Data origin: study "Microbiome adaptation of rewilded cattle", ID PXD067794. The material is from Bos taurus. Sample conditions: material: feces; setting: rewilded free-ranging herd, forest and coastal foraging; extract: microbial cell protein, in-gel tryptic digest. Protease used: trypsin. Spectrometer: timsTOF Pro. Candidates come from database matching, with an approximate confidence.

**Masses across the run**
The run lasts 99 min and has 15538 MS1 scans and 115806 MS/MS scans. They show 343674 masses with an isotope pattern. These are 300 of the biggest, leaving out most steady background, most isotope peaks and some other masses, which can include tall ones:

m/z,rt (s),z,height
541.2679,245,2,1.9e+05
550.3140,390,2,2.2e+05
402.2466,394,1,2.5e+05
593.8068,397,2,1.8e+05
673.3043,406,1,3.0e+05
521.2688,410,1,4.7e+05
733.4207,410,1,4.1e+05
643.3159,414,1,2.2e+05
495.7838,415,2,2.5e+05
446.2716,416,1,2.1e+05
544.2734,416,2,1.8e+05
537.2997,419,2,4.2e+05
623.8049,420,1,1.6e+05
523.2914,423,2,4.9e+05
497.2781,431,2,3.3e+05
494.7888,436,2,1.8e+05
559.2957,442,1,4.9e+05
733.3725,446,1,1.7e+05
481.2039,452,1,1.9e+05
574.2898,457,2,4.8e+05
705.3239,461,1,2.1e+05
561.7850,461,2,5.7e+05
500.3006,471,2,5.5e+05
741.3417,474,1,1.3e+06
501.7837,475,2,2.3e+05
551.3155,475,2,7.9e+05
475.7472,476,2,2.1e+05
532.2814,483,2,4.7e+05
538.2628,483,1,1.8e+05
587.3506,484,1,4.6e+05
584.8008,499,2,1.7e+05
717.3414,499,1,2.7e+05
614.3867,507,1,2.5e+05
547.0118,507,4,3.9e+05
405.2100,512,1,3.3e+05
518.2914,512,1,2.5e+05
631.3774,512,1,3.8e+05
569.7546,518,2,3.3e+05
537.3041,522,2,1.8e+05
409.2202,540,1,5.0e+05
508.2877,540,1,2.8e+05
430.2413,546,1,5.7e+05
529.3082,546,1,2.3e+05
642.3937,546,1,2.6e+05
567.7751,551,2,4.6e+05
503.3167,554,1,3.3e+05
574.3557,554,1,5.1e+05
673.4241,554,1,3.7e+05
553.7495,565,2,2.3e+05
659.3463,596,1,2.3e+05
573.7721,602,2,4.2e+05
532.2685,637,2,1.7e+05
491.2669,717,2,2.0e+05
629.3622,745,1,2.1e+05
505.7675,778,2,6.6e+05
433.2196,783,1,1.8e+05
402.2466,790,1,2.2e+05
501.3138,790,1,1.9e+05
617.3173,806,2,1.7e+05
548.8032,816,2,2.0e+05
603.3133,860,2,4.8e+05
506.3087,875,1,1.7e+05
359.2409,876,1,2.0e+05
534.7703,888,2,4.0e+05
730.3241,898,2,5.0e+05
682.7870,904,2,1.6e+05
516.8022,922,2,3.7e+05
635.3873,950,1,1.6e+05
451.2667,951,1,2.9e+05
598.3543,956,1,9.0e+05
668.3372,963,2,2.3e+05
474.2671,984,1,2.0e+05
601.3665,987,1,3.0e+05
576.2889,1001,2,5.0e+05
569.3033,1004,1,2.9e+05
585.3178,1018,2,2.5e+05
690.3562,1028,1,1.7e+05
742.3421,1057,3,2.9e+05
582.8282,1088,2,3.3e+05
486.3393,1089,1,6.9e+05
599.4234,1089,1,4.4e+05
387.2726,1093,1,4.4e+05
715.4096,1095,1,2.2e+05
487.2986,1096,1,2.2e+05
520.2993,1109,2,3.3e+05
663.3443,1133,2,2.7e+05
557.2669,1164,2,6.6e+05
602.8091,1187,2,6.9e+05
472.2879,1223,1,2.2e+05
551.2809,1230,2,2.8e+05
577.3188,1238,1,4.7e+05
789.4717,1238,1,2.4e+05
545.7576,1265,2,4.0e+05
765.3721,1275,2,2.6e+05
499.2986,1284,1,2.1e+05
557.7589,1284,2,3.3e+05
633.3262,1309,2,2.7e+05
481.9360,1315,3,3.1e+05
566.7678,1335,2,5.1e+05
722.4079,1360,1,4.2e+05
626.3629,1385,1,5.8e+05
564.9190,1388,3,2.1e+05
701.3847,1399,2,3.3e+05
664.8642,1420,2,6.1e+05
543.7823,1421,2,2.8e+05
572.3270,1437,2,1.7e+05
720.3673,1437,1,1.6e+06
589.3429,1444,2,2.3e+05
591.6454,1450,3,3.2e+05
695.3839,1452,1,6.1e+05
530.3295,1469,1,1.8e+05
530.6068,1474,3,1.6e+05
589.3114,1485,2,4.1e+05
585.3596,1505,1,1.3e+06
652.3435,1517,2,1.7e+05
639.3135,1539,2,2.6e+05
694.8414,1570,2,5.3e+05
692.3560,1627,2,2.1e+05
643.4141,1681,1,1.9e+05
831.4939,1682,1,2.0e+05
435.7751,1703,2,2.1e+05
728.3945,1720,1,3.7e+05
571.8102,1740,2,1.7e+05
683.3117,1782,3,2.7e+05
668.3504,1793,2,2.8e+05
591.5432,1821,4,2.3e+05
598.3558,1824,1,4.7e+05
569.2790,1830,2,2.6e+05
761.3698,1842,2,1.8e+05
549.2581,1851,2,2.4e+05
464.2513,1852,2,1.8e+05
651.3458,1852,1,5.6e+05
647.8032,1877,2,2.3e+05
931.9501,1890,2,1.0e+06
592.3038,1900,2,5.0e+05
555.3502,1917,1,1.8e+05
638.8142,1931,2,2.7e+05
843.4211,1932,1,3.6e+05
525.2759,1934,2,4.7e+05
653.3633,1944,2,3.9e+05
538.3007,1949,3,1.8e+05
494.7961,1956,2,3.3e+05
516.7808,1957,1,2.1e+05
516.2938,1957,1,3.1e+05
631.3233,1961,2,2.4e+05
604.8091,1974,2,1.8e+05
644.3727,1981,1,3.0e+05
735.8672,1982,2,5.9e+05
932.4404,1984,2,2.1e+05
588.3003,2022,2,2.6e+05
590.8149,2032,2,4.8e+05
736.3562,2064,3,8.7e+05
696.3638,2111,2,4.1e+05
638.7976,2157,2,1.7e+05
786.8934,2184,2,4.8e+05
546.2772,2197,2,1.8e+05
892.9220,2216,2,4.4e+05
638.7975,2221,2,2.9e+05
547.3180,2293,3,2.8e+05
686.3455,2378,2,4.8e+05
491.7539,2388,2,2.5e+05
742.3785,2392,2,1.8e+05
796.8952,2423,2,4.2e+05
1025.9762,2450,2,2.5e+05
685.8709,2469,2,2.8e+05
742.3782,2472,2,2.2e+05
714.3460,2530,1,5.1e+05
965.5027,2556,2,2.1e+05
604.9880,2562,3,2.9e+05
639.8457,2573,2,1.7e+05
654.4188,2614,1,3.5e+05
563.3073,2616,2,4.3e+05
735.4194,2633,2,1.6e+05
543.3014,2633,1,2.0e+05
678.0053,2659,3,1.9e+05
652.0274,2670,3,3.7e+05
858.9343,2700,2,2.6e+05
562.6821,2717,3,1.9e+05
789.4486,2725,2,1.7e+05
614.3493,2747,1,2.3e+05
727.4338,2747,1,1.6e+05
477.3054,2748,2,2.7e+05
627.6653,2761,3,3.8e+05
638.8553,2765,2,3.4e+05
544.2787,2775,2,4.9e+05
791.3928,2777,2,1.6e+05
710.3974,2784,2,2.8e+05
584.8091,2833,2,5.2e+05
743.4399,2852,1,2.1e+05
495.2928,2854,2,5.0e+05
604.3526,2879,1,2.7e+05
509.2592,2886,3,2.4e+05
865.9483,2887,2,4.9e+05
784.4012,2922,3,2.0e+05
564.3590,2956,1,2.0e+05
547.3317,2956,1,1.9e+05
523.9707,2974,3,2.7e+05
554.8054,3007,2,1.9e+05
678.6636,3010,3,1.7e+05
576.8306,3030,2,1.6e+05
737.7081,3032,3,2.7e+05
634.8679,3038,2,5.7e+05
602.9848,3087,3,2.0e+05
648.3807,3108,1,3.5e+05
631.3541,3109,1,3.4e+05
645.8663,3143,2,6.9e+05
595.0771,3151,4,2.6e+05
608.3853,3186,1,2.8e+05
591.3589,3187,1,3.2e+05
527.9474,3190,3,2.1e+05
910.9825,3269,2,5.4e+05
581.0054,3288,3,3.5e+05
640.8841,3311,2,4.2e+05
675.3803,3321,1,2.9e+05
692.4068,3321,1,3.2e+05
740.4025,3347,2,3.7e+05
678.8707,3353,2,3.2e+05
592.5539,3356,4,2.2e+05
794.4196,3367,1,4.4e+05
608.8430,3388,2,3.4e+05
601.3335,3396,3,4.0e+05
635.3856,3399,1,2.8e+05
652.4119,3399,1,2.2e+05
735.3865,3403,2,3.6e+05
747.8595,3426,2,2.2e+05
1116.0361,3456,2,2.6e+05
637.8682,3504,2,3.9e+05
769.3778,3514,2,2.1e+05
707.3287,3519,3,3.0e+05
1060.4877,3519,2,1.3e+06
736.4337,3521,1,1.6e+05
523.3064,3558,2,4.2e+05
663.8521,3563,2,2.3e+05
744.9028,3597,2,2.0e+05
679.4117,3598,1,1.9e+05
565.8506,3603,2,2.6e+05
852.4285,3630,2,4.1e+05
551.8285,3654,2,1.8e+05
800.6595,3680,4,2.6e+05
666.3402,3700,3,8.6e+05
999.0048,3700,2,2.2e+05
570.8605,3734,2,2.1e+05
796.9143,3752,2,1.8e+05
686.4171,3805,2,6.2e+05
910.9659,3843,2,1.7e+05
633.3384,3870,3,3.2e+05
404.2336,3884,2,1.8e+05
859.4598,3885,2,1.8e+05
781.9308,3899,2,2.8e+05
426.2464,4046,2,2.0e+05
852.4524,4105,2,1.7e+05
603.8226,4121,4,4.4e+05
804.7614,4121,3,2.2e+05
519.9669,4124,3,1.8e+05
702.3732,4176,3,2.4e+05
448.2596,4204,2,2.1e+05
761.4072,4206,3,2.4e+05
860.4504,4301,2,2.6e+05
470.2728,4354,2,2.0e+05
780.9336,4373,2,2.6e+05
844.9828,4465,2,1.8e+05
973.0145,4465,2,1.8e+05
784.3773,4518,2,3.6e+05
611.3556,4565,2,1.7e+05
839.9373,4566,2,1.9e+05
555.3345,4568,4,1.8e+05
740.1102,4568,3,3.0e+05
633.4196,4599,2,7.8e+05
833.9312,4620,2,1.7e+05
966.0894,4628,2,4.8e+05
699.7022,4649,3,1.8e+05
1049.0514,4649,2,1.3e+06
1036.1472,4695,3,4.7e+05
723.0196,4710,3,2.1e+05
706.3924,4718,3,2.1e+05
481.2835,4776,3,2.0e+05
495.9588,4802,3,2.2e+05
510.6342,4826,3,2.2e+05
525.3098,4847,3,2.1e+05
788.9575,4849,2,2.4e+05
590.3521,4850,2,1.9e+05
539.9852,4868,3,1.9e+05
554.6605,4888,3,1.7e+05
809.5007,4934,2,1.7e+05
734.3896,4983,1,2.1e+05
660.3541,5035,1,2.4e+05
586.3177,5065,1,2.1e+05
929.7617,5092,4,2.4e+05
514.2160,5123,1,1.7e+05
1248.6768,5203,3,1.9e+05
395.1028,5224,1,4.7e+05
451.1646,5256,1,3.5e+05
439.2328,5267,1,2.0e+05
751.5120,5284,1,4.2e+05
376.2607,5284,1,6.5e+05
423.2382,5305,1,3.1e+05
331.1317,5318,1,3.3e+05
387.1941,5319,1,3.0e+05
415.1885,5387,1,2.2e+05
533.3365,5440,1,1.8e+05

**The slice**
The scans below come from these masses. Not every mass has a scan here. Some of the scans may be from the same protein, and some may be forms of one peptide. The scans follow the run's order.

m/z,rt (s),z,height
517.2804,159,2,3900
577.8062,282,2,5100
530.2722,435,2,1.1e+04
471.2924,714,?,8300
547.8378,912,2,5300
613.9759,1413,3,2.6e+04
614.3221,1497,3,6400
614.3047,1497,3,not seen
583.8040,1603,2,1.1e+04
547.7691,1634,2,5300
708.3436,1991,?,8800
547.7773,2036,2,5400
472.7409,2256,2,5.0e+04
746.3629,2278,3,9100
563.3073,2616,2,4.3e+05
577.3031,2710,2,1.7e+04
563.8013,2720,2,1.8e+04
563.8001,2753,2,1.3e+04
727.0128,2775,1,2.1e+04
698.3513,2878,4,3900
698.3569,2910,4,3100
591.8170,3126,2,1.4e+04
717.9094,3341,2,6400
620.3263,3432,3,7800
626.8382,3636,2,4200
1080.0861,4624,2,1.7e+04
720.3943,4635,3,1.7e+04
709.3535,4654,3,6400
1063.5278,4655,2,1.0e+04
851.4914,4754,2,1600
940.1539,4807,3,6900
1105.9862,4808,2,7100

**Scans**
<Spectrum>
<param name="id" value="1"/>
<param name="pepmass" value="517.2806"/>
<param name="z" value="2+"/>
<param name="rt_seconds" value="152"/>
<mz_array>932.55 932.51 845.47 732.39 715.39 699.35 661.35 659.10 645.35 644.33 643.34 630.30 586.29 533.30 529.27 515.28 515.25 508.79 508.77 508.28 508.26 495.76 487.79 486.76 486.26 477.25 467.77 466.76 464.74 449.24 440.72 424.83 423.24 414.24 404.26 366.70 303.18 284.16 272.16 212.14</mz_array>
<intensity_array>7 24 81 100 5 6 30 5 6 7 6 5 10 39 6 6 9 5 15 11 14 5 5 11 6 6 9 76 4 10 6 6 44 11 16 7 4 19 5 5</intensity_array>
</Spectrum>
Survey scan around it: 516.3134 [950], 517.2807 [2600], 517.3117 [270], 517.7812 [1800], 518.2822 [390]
Interpretation: TSLAQEKEK (0.99)
Source protein: Glutamyl aminopeptidase (ENPEP, Q32LQ0)
Matched peaks: SLA internal at 272.16 | b3-H2O at 284.16 | y6++ at 366.70 | y3 at 404.26 | y7-H2O++ at 414.24 | y7++ at 423.24 | y8++ at 466.76 | prec-H2O++ at 508.28 | prec-NH3++ at 508.77 | QEKE internal at 515.25 | y4-H2O at 515.28 | y4 at 533.30 | b6 at 630.30 | y5-H2O at 643.34 | y5-NH3 at 644.33 | y5 at 661.35 | y6 at 732.39 | y7 at 845.47 | y8 at 932.51

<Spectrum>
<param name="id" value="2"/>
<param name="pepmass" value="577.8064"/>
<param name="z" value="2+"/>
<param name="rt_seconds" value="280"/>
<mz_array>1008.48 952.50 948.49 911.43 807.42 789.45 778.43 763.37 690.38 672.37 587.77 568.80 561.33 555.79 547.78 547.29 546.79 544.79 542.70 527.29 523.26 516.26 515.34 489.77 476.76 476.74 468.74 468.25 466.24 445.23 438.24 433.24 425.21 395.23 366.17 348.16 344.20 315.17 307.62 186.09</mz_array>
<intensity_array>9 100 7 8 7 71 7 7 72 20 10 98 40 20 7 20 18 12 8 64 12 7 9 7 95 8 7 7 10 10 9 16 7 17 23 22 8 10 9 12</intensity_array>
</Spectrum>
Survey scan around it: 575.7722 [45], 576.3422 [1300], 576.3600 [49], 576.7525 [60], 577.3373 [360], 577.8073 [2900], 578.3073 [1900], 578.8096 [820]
Interpretation: TTYVEKGQTK (0.99)
Source protein: Glutamyl aminopeptidase (ENPEP, Q32LQ0)
Matched peaks: GQ internal at 186.09 | EKG internal at 315.17 | b3-H2O at 348.16 | b3 at 366.17 | y7++ at 395.23 | y4 at 433.24 | y8++ at 476.76 | y9++ at 527.29 | y5 at 561.33 | prec-H2O++ at 568.80 | y6-H2O at 672.37 | y6 at 690.38 | y7 at 789.45 | y8 at 952.50

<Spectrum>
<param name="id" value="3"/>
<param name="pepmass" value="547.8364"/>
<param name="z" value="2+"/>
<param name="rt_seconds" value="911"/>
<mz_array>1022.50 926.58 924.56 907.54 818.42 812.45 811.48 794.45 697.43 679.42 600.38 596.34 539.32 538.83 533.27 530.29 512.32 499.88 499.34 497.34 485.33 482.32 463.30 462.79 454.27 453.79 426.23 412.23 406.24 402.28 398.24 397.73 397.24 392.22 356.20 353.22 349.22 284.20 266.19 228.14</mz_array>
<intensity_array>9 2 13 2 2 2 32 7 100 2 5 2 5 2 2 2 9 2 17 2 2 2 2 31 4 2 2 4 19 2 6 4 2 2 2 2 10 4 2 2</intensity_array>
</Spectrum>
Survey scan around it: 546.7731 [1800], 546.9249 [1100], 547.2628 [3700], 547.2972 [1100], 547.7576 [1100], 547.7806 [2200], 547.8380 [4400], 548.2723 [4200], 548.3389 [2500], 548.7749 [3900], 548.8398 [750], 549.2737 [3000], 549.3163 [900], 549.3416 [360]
Interpretation: AVLNPTPVKR (0.99)
Source protein: Rho-related GTP-binding protein RhoG (RHOG, Q1RMI2)
Matched peaks: b3-H2O at 266.19 | b3 at 284.20 | y6++ at 349.22 | y7-H2O++ at 397.24 | y7-NH3++ at 397.73 | b4 at 398.24 | y3 at 402.28 | y7++ at 406.24 | LNPT internal at 426.23 | y8-NH3++ at 454.27 | y8++ at 462.79 | y4-NH3 at 482.32 | y4 at 499.34 | y9++ at 512.32 | prec-H2O++ at 538.83 | prec-NH3++ at 539.32 | b6 at 596.34 | y5 at 600.38 | y6-H2O at 679.42 | y6 at 697.43 | y7-NH3 at 794.45 | y7 at 811.48 | y8-NH3 at 907.54 | y8 at 924.56

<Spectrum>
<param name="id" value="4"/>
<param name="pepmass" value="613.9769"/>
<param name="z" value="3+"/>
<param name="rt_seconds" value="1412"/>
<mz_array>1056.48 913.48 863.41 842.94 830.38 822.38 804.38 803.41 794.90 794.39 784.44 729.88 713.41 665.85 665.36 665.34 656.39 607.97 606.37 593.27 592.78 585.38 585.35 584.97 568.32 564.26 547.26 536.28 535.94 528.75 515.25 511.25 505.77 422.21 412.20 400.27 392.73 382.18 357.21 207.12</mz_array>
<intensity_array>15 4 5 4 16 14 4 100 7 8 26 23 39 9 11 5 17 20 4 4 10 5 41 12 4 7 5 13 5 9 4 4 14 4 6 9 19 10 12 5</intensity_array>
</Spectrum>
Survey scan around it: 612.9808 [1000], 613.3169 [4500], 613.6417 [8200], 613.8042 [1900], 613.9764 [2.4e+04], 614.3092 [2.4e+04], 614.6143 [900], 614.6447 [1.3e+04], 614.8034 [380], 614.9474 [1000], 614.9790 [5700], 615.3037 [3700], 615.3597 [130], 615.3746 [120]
Interpretation: SFFERYPEAGAGQKPR (0.99)
Source protein: Glutamyl aminopeptidase (ENPEP, Q32LQ0)
Matched peaks: y7++ at 357.21 | b3 at 382.18 | y8++ at 392.73 | y3 at 400.27 | y10++ at 505.77 | b8++ at 528.75 | y14+++ at 535.94 | b9++ at 564.26 | y5-NH3 at 568.32 | y15+++ at 584.97 | y5 at 585.35 | b10++ at 592.78 | prec-H2O+++ at 607.97 | y6 at 656.39 | y12++ at 665.36 | y7 at 713.41 | y13++ at 729.88 | y8 at 784.44 | y14-NH3++ at 794.90 | y14++ at 803.41 | b6 at 830.38 | y9 at 913.48 | b8 at 1056.48

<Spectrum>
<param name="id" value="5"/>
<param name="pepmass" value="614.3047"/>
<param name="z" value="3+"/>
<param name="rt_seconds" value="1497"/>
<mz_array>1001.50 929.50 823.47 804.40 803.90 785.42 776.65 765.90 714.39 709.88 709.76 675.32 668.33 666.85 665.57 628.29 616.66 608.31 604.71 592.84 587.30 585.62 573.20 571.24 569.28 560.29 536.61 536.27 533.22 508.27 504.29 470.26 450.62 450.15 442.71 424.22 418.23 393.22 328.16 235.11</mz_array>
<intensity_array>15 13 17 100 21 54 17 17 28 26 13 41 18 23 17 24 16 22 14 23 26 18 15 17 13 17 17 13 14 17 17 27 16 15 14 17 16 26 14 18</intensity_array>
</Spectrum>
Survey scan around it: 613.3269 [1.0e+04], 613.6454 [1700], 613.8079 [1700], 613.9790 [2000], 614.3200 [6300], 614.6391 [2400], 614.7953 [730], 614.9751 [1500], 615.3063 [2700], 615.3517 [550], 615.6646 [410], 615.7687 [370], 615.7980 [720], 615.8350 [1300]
Against scan 4, the neutral mass is about 0.98 Da heavier. Moved by the same mass, divided by the ion's charge: that scan's y7 to 714.39, y8 to 785.42, y8++ to 393.22, y14++ to 803.90.
Interpretation: SFFERYPEAGAGQ[Deamidated]KPR (0.55)
Source protein: Glutamyl aminopeptidase (ENPEP, Q32LQ0), if the peptide is right
Matched peaks: b2 at 235.11 | y8++ at 393.22 | prec-H2O+++ at 608.31 | b11++ at 628.29 | y7 at 714.39 | y8 at 785.42 | y14++ at 803.90

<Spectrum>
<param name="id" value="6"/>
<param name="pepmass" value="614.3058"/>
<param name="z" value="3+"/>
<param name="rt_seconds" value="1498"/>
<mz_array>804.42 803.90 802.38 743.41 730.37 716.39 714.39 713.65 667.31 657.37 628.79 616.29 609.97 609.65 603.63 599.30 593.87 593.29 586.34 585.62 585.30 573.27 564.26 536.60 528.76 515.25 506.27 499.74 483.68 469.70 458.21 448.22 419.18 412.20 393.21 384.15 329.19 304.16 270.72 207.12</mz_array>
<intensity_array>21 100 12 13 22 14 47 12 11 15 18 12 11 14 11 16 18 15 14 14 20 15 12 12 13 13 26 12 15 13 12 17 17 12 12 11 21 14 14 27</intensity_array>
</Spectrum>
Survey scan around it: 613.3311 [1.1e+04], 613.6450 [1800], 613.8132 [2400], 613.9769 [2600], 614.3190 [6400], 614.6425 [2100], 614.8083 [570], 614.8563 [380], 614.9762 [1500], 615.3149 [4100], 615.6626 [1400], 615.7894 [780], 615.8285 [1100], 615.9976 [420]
Against scan 4, this peptide measures about 0.99 Da heavier. The peaks in common include that scan's b9++. Moved by the same mass, divided by the ion's charge: that scan's y5 to 586.34, y6 to 657.37, y7 to 714.39, y8++ to 393.21, y10++ to 506.27.
Interpretation: SFFERYPEAGAGQ[Deamidated]KPR (0.95)
Source protein: Glutamyl aminopeptidase (ENPEP, Q32LQ0)
Matched peaks: a2 at 207.12 | y6++ at 329.19 | y8++ at 393.21 | y10++ at 506.27 | b9++ at 564.26 | y15+++ at 585.30 | y5 at 586.34 | y6 at 657.37 | b5 at 667.31 | y7 at 714.39 | y13++ at 730.37 | y14++ at 803.90

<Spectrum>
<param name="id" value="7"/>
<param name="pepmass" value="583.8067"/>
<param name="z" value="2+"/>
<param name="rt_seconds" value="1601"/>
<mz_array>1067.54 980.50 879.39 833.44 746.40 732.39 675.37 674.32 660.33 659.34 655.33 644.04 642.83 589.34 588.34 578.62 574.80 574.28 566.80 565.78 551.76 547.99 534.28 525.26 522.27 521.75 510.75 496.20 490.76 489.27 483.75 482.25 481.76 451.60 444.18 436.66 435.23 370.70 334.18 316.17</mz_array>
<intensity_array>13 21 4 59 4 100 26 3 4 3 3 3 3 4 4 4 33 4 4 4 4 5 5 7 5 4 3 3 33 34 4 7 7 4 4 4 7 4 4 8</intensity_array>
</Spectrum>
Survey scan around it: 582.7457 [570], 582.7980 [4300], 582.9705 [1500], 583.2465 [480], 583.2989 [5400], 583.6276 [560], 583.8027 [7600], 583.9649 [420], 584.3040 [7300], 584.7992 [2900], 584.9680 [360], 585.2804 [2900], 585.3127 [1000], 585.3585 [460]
Interpretation: VSFTGSVPTGSK (0.99)
Source protein: 4-trimethylaminobutyraldehyde dehydrogenase (ALDH9A1, Q2KJH9)
Matched peaks: b3-H2O at 316.17 | b3 at 334.18 | b4 at 435.23 | y10-H2O++ at 481.76 | y10-NH3++ at 482.25 | y5 at 489.27 | y10++ at 490.76 | y11-H2O++ at 525.26 | y11++ at 534.28 | prec-H2O++ at 574.80 | y6 at 588.34 | b7-H2O at 660.33 | y7 at 675.37 | y8 at 732.39 | y9 at 833.44 | y10 at 980.50 | y11 at 1067.54

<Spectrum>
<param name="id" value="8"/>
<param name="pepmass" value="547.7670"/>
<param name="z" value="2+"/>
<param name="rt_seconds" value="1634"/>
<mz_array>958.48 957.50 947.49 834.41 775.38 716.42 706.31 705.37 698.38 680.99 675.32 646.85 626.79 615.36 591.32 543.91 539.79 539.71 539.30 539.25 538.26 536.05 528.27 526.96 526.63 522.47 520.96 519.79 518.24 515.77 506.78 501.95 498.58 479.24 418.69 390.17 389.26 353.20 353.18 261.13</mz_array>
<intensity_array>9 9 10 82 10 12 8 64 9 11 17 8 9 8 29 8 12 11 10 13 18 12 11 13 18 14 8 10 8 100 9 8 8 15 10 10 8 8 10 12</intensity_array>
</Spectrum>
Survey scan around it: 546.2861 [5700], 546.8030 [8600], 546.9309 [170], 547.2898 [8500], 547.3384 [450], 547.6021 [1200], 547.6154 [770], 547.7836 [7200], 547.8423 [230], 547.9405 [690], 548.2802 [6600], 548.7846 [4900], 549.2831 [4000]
Interpretation: M[Oxidation]LENW[Oxidation]ITR (0.90)
Source protein: Glutamyl aminopeptidase (ENPEP, Q32LQ0)
Matched peaks: b2 at 261.13 | y5++ at 353.18 | y3 at 389.26 | b3 at 390.17 | prec-CH4SO++ at 515.77 | prec-NH3++ at 539.25 | y4 at 591.32 | y5 at 705.37 | y6 at 834.41 | y7 at 947.49

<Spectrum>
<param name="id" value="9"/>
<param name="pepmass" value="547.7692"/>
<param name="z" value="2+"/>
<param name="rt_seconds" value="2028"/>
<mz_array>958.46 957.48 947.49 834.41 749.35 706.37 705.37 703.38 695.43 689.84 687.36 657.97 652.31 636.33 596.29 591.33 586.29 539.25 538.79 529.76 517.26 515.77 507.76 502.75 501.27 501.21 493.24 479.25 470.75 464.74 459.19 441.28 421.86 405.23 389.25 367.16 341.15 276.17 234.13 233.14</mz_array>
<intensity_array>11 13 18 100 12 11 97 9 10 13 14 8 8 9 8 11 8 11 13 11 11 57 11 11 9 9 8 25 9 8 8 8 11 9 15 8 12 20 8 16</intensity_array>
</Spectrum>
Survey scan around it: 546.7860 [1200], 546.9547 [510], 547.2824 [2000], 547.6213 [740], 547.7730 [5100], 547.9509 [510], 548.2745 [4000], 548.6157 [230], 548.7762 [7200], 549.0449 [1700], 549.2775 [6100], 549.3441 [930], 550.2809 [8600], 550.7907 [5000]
The same precursor as scan 8, but 7 min later. Recurring here: scan 8's y3, y4, y5, y6 and y7.
Interpretation: M[Oxidation]LENW[Oxidation]ITR (0.90)
Source protein: Glutamyl aminopeptidase (ENPEP, Q32LQ0)
Matched peaks: a2 at 233.14 | y2 at 276.17 | y3 at 389.25 | prec-CH4SO++ at 515.77 | prec-NH3++ at 539.25 | y4 at 591.33 | y5-H2O at 687.36 | y5 at 705.37 | y6 at 834.41 | y7 at 947.49

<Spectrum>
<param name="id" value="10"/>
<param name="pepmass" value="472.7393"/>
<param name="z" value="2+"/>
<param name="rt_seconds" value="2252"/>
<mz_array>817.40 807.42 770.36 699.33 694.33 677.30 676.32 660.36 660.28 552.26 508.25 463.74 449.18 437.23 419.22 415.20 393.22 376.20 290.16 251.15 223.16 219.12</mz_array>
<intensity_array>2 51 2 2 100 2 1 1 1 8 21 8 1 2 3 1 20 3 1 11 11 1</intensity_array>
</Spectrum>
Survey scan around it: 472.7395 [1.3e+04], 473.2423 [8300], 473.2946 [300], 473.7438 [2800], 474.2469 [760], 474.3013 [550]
Interpretation: HLWDFAR (0.99)
Source protein: Phospholipase A2 (PLA2G2A, Q0IIC8)
Matched peaks: a2 at 223.16 | b2 at 251.15 | y3-NH3 at 376.20 | y3 at 393.22 | LWD internal at 415.20 | b3-H2O at 419.22 | b3 at 437.23 | prec-H2O++ at 463.74 | y4 at 508.25 | b4 at 552.26 | y5-H2O at 676.32 | y5-NH3 at 677.30 | y5 at 694.33 | b5 at 699.33 | b6 at 770.36 | y6 at 807.42

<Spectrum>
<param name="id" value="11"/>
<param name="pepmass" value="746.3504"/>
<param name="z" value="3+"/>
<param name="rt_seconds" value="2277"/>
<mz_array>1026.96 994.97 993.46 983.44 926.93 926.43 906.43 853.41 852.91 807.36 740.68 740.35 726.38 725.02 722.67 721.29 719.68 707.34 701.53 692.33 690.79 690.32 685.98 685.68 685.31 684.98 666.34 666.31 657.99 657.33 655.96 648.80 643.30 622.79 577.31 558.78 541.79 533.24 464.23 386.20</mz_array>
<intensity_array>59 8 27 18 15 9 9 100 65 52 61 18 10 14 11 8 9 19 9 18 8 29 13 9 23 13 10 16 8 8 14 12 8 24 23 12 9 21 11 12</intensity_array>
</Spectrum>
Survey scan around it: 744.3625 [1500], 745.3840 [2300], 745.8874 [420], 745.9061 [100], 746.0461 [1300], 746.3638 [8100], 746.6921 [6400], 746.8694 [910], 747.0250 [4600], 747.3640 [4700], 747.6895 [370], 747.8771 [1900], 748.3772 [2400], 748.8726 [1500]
Interpretation: ALSNM[Oxidation]PVEKEESVDDIW[Oxidation]SR (0.70)
Source protein: Glutamyl aminopeptidase (ENPEP, Q32LQ0), if the peptide is right
Matched peaks: b4 at 386.20 | y3 at 464.23 | b5 at 533.24 | y4 at 577.31 | b11++ at 622.79 | y16+++ at 655.96 | b12++ at 666.31 | y11++ at 690.32 | y5 at 692.33 | b13-NH3++ at 707.34 | y18+++ at 722.67 | prec-CH4SO+++ at 725.02 | prec-H2O+++ at 740.35 | prec-NH3+++ at 740.68 | y6 at 807.36 | y14++ at 852.91 | y14++ M+1 at 853.41 | y7 at 906.43 | y15++ at 926.43 | y15++ M+1 at 926.93 | y16++ at 983.44 | y8 at 993.46 | y17++ at 1026.96

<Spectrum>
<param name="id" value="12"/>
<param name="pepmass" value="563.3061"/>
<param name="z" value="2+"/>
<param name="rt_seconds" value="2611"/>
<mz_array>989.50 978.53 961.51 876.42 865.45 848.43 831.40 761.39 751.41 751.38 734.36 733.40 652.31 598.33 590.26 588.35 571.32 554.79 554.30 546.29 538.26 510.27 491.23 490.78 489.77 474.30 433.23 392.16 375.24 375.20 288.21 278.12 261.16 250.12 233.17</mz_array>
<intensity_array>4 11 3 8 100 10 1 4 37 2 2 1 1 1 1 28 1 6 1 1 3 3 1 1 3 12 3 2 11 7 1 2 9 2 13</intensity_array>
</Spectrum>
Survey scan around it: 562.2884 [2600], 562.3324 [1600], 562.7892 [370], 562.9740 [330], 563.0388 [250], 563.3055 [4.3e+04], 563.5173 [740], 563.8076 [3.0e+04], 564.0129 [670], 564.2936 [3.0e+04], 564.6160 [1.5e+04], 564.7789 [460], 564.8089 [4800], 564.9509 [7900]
Interpretation: FLNYNVSIR (0.99)
Source protein: Phospholipase A2 (PLA2G2A, Q0IIC8)
Matched peaks: a2 at 233.17 | NY-CO internal at 250.12 | b2 at 261.16 | NY internal at 278.12 | y2 at 288.21 | b3 at 375.20 | y3 at 375.24 | NYN internal at 392.16 | y7++ at 433.23 | y4 at 474.30 | y8++ at 489.77 | a4 at 510.27 | b4 at 538.26 | prec-H2O++ at 554.30 | prec-NH3++ at 554.79 | y5-NH3 at 571.32 | y5 at 588.35 | b5 at 652.31 | y6-H2O at 733.40 | b6 at 751.38 | y6 at 751.41 | y7-NH3 at 848.43 | y7 at 865.45 | y8-NH3 at 961.51 | y8 at 978.53

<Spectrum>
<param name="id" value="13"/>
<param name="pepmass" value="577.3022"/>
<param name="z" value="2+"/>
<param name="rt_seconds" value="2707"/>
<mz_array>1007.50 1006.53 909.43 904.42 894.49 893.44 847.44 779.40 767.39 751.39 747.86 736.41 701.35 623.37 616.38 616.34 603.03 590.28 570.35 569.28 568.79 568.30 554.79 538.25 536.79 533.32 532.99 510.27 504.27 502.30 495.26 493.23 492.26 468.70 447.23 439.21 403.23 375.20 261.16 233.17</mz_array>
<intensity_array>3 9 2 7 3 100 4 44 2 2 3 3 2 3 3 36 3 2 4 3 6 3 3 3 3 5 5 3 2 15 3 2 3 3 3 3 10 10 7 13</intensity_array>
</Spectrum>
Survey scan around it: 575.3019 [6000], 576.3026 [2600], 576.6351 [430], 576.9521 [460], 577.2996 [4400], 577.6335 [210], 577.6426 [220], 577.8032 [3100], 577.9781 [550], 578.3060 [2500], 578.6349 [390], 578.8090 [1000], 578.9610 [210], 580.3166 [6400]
Compared with scan 12, the neutral mass is about 27.99 Da heavier. Recurring here: that scan's b2, b3 and b6. Moved by the same mass: scan 12's y3 to 403.23, y4 to 502.30, y5 to 616.34, y6 to 779.40, y7 to 893.44.
Interpretation: FLNYNVS[Formyl]IR (0.85)
Source protein: Phospholipase A2 (PLA2G2A, Q0IIC8)
Matched peaks: a2 at 233.17 | b2 at 261.16 | b3 at 375.20 | y3 at 403.23 | y7++ at 447.23 | y8-NH3++ at 495.26 | y4 at 502.30 | prec-H2O++ at 568.30 | prec-NH3++ at 568.79 | y5 at 616.34 | b6 at 751.39 | y6 at 779.40 | y7 at 893.44 | y8 at 1006.53

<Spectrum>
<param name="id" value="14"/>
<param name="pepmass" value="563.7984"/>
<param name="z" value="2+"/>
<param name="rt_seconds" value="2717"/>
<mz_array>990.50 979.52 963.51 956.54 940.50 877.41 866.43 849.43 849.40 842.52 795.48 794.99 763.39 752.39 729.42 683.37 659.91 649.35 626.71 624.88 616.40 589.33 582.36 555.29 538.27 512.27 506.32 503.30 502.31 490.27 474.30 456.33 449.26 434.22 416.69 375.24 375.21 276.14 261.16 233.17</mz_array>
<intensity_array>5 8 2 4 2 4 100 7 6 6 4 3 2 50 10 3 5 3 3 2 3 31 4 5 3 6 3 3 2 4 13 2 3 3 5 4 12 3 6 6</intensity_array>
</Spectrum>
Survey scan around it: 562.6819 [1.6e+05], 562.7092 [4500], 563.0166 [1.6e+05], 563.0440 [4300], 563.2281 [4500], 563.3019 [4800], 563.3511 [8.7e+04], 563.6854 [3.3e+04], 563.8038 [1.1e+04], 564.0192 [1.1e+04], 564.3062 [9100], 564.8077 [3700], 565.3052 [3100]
Relative to scan 12, this peptide measures about 0.98 Da heavier. Shared peaks include scan 12's b2, b3, b4, y3 and y4. Shifted by that mass, divided by the ion's charge: scan 12's y5 to 589.33, y6 to 752.39, y7 to 866.43, y8 to 979.52, y8++ to 490.27.
Interpretation: FLNYN[Deamidated]VSIR (0.99)
Source protein: Phospholipase A2 (PLA2G2A, Q0IIC8)
Matched peaks: a2 at 233.17 | b2 at 261.16 | b3 at 375.21 | y3 at 375.24 | y4 at 474.30 | y8++ at 490.27 | b4 at 538.27 | prec-NH3++ at 555.29 | y5 at 589.33 | y6 at 752.39 | y7-NH3 at 849.40 | y7 at 866.43 | y8 at 979.52

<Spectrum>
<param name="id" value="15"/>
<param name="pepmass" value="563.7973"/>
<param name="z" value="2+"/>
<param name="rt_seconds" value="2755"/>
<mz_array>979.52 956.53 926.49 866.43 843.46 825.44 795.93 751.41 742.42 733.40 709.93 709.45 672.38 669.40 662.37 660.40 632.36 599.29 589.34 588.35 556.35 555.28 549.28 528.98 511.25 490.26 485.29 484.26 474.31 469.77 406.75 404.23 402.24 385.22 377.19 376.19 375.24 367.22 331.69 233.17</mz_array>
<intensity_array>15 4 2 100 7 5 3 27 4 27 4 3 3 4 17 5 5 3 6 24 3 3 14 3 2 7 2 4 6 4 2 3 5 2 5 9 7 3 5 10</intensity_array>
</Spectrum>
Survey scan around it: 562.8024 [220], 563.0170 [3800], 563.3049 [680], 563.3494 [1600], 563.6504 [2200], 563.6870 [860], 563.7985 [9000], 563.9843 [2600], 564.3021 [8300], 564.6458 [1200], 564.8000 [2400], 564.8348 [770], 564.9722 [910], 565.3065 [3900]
Same precursor as scan 14. A modification may sit on another residue here, which would move the fragments between the two sites. Shared peaks include scan 14's y3, y4, y7, y8 and y8++.
Interpretation: FLN[Deamidated]YNVSIR (0.99)
Source protein: Phospholipase A2 (PLA2G2A, Q0IIC8)
Matched peaks: a2 at 233.17 | y3 at 375.24 | b3 at 376.19 | y4 at 474.31 | y8++ at 490.26 | prec-NH3++ at 555.28 | y5 at 588.35 | y6-H2O at 733.40 | y6 at 751.41 | y7 at 866.43 | y8 at 979.52

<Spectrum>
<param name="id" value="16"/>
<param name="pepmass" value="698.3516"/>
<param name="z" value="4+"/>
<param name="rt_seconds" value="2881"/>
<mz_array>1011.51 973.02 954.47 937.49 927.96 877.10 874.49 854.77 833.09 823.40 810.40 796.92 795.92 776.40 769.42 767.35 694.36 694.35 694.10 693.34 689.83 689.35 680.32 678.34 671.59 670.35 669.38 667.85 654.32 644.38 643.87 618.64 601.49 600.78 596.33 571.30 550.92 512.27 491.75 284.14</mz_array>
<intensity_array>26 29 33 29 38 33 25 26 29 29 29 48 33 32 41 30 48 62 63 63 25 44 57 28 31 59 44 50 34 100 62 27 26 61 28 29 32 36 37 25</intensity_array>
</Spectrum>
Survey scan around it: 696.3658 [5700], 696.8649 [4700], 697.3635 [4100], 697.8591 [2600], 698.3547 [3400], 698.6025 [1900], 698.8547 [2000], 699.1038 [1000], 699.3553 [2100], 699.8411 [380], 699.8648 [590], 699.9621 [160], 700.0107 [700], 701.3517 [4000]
Interpretation: YFRDQVKPIADSLGW[Oxidation]NDVGDHLTK (0.35)
Source protein: Glutamyl aminopeptidase (ENPEP, Q32LQ0), if the peptide is right
Matched peaks: y10++ at 600.78 | y17+++ at 618.64 | y6 at 670.35 | prec-NH3++++ at 694.10 | prec-NH3++++ M+1 at 694.35 | y19+++ at 694.36 | y7 at 769.42 | b14++ at 795.92 | b7 at 937.49 | b17++ at 1011.51

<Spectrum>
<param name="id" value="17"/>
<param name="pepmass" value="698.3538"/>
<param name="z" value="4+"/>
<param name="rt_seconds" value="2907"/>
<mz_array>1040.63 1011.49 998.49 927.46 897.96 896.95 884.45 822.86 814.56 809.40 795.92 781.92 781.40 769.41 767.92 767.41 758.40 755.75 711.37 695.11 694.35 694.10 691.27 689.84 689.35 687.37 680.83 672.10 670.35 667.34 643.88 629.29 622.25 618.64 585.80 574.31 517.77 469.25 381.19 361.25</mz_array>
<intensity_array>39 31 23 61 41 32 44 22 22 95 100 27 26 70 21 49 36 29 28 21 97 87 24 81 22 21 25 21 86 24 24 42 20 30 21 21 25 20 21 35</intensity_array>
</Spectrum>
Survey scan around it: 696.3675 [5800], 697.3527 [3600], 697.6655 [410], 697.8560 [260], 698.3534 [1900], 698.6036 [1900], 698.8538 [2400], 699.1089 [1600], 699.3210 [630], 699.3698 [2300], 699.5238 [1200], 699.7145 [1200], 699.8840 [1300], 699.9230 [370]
Interpretation: YFRDQVKPIADSLGW[Oxidation]NDVGDHLTK (0.90)
Source protein: Glutamyl aminopeptidase (ENPEP, Q32LQ0)
Matched peaks: y3 at 361.25 | b7++ at 469.25 | b8++ at 517.77 | b9++ at 574.31 | y17+++ at 618.64 | y11++ at 629.29 | b11++ at 667.34 | y6 at 670.35 | prec-NH3++++ at 694.10 | y19+++ at 694.35 | b13-H2O++ at 758.40 | b13++ at 767.41 | y7 at 769.41 | a6 at 781.40 | b14++ at 795.92 | b6 at 809.40 | y8 at 884.45 | b15++ at 896.95 | y17++ at 927.46 | y9 at 998.49 | b17++ at 1011.49

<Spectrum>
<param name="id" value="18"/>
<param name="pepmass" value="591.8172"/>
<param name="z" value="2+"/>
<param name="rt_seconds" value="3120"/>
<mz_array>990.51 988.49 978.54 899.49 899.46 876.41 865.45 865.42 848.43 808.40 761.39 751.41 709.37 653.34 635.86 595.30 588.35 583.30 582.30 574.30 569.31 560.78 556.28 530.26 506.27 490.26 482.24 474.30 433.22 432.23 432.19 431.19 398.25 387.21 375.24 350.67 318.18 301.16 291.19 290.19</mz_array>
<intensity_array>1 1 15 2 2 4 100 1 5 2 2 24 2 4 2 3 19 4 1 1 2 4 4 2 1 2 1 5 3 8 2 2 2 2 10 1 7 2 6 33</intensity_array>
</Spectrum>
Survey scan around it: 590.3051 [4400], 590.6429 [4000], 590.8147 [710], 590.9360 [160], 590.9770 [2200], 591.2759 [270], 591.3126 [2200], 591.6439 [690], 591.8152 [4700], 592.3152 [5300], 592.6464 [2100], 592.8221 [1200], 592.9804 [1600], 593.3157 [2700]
Against scan 12, this peptide measures about 57.02 Da heavier. The peaks in common include that scan's y3, y4, y5, y6, y7, y7++ and y8. Shifted by that mass: that scan's b2 to 318.18, b3 to 432.23, b4 to 595.30, b6 to 808.40.
Interpretation: [Carbamidomethyl]-FLNYNVSIR (0.85)
Source protein: Phospholipase A2 (PLA2G2A, Q0IIC8)
Matched peaks: a2 at 290.19 | b2 at 318.18 | y3 at 375.24 | b3 at 432.23 | y7++ at 433.22 | y4 at 474.30 | prec-NH3++ at 583.30 | y5 at 588.35 | b4 at 595.30 | y6 at 751.41 | b6 at 808.40 | y7-NH3 at 848.43 | y7 at 865.45 | y8 at 978.54 | b8-H2O at 990.51

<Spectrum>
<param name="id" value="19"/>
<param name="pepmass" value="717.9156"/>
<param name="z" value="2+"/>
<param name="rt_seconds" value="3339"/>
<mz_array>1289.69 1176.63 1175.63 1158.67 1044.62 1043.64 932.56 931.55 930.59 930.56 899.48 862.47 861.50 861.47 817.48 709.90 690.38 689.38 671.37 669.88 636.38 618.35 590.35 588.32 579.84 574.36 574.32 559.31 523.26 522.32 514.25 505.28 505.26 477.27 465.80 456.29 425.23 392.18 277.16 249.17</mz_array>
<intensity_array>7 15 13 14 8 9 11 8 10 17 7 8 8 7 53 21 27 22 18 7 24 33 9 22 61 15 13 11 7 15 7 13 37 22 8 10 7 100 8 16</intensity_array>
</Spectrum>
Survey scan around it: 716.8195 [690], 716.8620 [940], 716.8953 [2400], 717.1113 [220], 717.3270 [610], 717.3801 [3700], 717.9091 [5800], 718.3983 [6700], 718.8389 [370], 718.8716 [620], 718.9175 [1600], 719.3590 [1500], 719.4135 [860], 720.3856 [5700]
Interpretation: YLDLLKDSNLIK (0.99)
Source protein: Glutamyl aminopeptidase (ENPEP, Q32LQ0)
Matched peaks: b2 at 277.16 | b3 at 392.18 | a4 at 477.27 | b4 at 505.26 | y9++ at 522.32 | b9-NH3++ at 523.26 | y5 at 574.36 | y10++ at 579.84 | b10++ at 588.32 | b5 at 618.35 | y11++ at 636.38 | y6-H2O at 671.37 | y6 at 689.38 | y7 at 817.48 | b7 at 861.47 | y8 at 930.56 | y9 at 1043.64 | y10 at 1158.67 | b10 at 1175.63 | b10 M+1 at 1176.63

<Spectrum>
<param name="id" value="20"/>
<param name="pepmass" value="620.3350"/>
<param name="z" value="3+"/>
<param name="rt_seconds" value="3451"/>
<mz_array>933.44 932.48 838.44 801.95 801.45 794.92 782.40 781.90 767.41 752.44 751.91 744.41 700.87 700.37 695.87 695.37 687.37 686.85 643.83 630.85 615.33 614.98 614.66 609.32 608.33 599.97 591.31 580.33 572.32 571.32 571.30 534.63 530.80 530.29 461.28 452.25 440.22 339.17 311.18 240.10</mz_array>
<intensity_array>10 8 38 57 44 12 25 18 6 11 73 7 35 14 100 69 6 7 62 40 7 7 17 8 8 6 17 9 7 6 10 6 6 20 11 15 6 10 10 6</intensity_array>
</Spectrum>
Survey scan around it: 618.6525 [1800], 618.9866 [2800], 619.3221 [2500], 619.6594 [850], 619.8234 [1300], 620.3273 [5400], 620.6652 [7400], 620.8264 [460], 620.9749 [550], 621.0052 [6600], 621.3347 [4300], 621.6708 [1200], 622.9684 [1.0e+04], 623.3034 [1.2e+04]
Interpretation: EQVLETVKNNIEW[Oxidation]LK (0.70)
Source protein: Glutamyl aminopeptidase (ENPEP, Q32LQ0), if the peptide is right
Matched peaks: b2-H2O at 240.10 | b3-H2O at 339.17 | b4-H2O at 452.25 | y13+++ at 534.63 | y9-H2O++ at 571.32 | y9++ at 580.33 | y4 at 591.31 | prec-NH3+++ at 614.66 | y10++ at 630.85 | y5-NH3 at 687.37 | y11++ at 695.37 | y11++ M+1 at 695.87 | y12++ at 751.91 | b7-NH3 at 782.40 | y13++ at 801.45 | y13++ M+1 at 801.95 | y7 at 932.48

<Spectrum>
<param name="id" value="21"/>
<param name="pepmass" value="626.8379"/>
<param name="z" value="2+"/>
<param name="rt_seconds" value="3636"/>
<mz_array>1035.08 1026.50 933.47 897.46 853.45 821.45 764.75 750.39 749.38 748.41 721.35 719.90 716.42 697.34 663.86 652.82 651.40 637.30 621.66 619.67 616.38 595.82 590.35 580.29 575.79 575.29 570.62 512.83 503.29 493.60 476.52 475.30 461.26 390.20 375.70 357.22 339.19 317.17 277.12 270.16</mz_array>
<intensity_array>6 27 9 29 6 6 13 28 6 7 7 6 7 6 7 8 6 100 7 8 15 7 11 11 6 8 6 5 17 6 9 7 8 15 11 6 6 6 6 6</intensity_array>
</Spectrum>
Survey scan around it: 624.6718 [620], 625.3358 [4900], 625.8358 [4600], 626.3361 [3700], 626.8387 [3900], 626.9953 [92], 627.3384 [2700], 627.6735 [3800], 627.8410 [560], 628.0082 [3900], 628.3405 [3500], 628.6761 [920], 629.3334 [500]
Interpretation: LLEFIGFSGNR (0.99)
Source protein: Tetratricopeptide repeat protein 39B (TTC39B, A0A3Q1M9K0)
Matched peaks: EF internal at 277.12 | y7++ at 375.70 | LEF internal at 390.20 | b4 at 503.29 | y5 at 580.29 | b5 at 616.38 | y6 at 637.30 | y7 at 750.39 | y8 at 897.46 | y9 at 1026.50

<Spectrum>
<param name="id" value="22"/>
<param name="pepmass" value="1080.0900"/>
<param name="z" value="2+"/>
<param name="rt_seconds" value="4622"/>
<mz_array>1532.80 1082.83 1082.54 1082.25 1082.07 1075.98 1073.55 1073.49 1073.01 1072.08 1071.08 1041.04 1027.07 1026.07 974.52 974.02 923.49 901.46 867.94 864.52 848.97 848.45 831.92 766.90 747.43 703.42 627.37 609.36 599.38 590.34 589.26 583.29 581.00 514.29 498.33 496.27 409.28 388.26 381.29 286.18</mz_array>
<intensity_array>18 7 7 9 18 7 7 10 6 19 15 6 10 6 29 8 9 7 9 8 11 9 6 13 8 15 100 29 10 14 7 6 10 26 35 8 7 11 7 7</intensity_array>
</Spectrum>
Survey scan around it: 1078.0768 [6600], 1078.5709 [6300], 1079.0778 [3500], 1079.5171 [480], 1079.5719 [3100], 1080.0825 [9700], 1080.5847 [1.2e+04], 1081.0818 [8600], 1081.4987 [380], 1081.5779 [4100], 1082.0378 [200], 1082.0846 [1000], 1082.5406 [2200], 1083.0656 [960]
Interpretation: IVTIAEPFNTELQLW[Oxidation]QIK (0.35)
Source protein: Glutamyl aminopeptidase (ENPEP, Q32LQ0), if the peptide is right
Matched peaks: y3 at 388.26 | b4-H2O at 409.28 | b5 at 498.33 | PFNTE internal at 589.26 | y4 at 590.34 | a6 at 599.38 | b6-H2O at 609.36 | b6 at 627.37 | y5 at 703.42 | y12++ at 766.90 | y15++ at 923.49 | y16++ at 974.02 | prec-H2O++ at 1071.08 | y12 at 1532.80

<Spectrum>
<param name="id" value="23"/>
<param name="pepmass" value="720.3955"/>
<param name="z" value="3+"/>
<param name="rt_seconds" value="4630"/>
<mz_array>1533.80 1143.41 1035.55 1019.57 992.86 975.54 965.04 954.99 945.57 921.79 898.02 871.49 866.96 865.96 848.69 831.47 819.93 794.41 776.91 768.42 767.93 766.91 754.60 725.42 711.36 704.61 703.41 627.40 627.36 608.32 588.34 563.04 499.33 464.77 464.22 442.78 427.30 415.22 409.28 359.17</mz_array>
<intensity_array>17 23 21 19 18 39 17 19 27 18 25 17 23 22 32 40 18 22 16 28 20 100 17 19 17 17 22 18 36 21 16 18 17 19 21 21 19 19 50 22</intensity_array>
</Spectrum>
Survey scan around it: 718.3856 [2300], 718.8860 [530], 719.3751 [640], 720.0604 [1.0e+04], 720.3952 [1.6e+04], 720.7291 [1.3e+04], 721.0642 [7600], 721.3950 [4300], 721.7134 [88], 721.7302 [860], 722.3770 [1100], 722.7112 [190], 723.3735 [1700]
Interpretation: IVTIAEPFNTELQLW[Oxidation]QIK (0.30)
Source protein: Glutamyl aminopeptidase (ENPEP, Q32LQ0), if the peptide is right
Matched peaks: PFN internal at 359.17 | b4-H2O at 409.28 | TIAE internal at 415.22 | b6 at 627.36 | y5 at 703.41 | y12++ at 766.91 | y6 at 831.47 | y14++ at 866.96 | b8 at 871.49

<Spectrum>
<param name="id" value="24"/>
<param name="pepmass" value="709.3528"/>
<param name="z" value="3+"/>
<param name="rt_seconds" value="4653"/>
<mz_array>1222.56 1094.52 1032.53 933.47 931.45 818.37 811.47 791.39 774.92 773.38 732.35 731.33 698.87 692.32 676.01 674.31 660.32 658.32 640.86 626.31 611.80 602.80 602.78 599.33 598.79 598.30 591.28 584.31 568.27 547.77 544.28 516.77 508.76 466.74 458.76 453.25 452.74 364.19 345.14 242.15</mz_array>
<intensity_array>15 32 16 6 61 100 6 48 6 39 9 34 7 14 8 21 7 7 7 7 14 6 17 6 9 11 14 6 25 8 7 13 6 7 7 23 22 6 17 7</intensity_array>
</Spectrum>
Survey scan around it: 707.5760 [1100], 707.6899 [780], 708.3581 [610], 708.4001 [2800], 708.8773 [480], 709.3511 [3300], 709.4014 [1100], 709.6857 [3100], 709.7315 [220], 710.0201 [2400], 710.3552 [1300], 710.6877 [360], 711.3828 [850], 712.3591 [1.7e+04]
Interpretation: TQDVFTVIQYISYNSYGK (0.99)
Source protein: Glutamyl aminopeptidase (ENPEP, Q32LQ0)
Matched peaks: b3 at 345.14 | y9++ at 547.77 | y5 at 568.27 | b5 at 591.28 | y10-H2O++ at 602.78 | y10++ at 611.80 | b6-H2O at 674.31 | b6 at 692.32 | y6 at 731.33 | b7-H2O at 773.38 | b7 at 791.39 | y7 at 818.37 | y8 at 931.45 | b9 at 1032.53 | y9 at 1094.52 | y10 at 1222.56

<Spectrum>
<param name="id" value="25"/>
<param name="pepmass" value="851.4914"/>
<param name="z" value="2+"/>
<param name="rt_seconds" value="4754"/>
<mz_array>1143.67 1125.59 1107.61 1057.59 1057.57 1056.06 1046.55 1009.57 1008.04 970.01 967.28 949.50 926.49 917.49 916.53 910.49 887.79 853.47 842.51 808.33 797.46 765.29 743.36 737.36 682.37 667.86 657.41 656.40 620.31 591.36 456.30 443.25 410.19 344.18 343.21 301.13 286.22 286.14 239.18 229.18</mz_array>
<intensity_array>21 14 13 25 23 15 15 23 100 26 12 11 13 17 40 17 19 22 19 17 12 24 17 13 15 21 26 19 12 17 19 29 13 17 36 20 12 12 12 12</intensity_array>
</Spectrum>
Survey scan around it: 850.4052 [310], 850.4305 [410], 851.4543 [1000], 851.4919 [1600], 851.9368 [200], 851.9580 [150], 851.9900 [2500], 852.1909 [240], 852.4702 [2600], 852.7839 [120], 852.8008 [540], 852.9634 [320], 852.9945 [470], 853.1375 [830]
Interpretation: LGIGAFNLM[Oxidation]LSLLPAR (0.90)
Source protein: Tetratricopeptide repeat protein 39B (TTC39B, A0A3Q1M9K0)
Matched peaks: y3 at 343.21 | y6 at 656.40 | y8 at 916.53 | b10 at 1046.55 | y10 at 1143.67

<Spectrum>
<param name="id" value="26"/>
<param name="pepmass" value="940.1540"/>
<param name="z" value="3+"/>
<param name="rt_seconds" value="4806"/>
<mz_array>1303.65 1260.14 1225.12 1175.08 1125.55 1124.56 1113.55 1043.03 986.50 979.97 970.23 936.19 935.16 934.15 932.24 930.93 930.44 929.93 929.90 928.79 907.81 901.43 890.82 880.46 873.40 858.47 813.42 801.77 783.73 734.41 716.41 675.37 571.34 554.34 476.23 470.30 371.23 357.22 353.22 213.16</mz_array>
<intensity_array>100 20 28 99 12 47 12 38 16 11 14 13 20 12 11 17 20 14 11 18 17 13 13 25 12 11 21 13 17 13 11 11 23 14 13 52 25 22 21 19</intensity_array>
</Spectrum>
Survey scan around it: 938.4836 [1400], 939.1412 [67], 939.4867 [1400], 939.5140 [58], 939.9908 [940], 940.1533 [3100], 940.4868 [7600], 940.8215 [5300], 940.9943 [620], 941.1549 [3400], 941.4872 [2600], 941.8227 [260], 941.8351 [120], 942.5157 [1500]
Interpretation: VISAVTYIISM[Oxidation]FEDDKELYPVIEK (0.90)
Source protein: Glutamyl aminopeptidase (ENPEP, Q32LQ0)
Matched peaks: b4-H2O at 353.22 | b4 at 371.23 | b5 at 470.30 | b6 at 571.34 | b7-H2O at 716.41 | b7 at 734.41 | y15++ at 929.93 | y15++ M+1 at 930.44 | prec-H2O+++ at 934.15 | y16++ at 986.50 | y17++ at 1043.03 | y18++ at 1124.56 | y19++ at 1175.08 | y21++ at 1260.14 | y22++ at 1303.65

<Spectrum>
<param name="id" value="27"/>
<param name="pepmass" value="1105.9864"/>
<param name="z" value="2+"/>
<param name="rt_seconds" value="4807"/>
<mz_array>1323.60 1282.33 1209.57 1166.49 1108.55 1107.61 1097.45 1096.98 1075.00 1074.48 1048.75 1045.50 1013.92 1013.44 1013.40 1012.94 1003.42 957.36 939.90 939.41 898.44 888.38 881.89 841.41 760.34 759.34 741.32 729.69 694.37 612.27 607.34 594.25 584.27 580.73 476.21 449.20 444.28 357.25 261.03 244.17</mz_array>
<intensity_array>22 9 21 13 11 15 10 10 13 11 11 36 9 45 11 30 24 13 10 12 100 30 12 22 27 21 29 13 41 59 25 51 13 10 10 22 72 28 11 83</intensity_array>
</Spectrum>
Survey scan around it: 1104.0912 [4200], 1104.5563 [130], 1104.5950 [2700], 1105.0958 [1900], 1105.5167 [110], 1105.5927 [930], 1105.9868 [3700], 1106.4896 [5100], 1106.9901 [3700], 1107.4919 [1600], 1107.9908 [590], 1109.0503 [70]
Interpretation: SVFDYFEDYFGM[Oxidation]SYSLPK (0.99)
Source protein: Glutamyl aminopeptidase (ENPEP, Q32LQ0)
Matched peaks: y2 at 244.17 | y3 at 357.25 | y4 at 444.28 | b4 at 449.20 | a5 at 584.27 | b5-H2O at 594.25 | y5 at 607.34 | b5 at 612.27 | y6 at 694.37 | b6-H2O at 741.32 | b6 at 759.34 | y7 at 841.41 | y14++ at 881.89 | b7 at 888.38 | y8 at 898.44 | y15++ at 939.41 | b8 at 1003.42 | y16++ at 1012.94 | y16++ M+1 at 1013.44 | y9 at 1045.50 | prec-H2O++ at 1096.98 | b9 at 1166.49 | y11 at 1323.60

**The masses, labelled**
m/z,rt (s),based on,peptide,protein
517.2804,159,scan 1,TSLAQEKEK,ENPEP
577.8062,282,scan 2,TTYVEKGQTK,ENPEP
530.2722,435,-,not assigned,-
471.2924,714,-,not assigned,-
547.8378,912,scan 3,AVLNPTPVKR,RHOG
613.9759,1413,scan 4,SFFERYPEAGAGQKPR,ENPEP
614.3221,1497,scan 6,SFFERYPEAGAGQ[Deamidated]KPR,ENPEP
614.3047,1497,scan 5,SFFERYPEAGAGQ[Deamidated]KPR (uncertain),"ENPEP, if the peptide is right"
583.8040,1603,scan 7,VSFTGSVPTGSK,ALDH9A1
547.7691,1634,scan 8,M[Oxidation]LENW[Oxidation]ITR,ENPEP
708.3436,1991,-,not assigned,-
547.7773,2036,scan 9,M[Oxidation]LENW[Oxidation]ITR,ENPEP
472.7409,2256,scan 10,HLWDFAR,PLA2G2A
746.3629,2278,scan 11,ALSNM[Oxidation]PVEKEESVDDIW[Oxidation]SR (uncertain),"ENPEP, if the peptide is right"
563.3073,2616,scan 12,FLNYNVSIR,PLA2G2A
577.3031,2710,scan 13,FLNYNVS[Formyl]IR,PLA2G2A
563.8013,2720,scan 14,FLNYN[Deamidated]VSIR,PLA2G2A
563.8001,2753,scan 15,FLN[Deamidated]YNVSIR,PLA2G2A
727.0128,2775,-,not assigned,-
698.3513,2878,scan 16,YFRDQVKPIADSLGW[Oxidation]NDVGDHLTK (only a guess),"ENPEP, if the peptide is right"
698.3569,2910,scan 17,YFRDQVKPIADSLGW[Oxidation]NDVGDHLTK,ENPEP
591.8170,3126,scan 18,[Carbamidomethyl]-FLNYNVSIR,PLA2G2A
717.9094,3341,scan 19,YLDLLKDSNLIK,ENPEP
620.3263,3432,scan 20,EQVLETVKNNIEW[Oxidation]LK (uncertain),"ENPEP, if the peptide is right"
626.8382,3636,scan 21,LLEFIGFSGNR,TTC39B
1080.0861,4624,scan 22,IVTIAEPFNTELQLW[Oxidation]QIK (only a guess),"ENPEP, if the peptide is right"
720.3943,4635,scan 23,IVTIAEPFNTELQLW[Oxidation]QIK (only a guess),"ENPEP, if the peptide is right"
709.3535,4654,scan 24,TQDVFTVIQYISYNSYGK,ENPEP
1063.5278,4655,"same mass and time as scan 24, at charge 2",TQDVFTVIQYISYNSYGK,ENPEP
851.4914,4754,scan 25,LGIGAFNLM[Oxidation]LSLLPAR,TTC39B
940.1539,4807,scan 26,VISAVTYIISM[Oxidation]FEDDKELYPVIEK,ENPEP
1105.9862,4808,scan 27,SVFDYFEDYFGM[Oxidation]SYSLPK,ENPEP

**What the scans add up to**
- Scans 1, 2, 4, 6, 8, 9, 17, 19, 24, 26 and 27: 9 peptides of Glutamyl aminopeptidase (ENPEP, Q32LQ0). These scans cover residues 208-217, 330-347, 490-497, 696-743, 811-819, 836-865 and 911-926 of its 956 residues. Scans 5, 11, 16, 20, 22 and 23 may belong here too.
- Scans 10, 12, 13, 14, 15 and 18: 2 peptides of Phospholipase A2 (PLA2G2A, Q0IIC8). These scans cover residues 21-27 and 83-91 of its 144 residues.
- Scans 21 and 25: 2 peptides of Tetratricopeptide repeat protein 39B (TTC39B, A0A3Q1M9K0). These scans cover residues 264-279 and 283-293 of its 643 residues.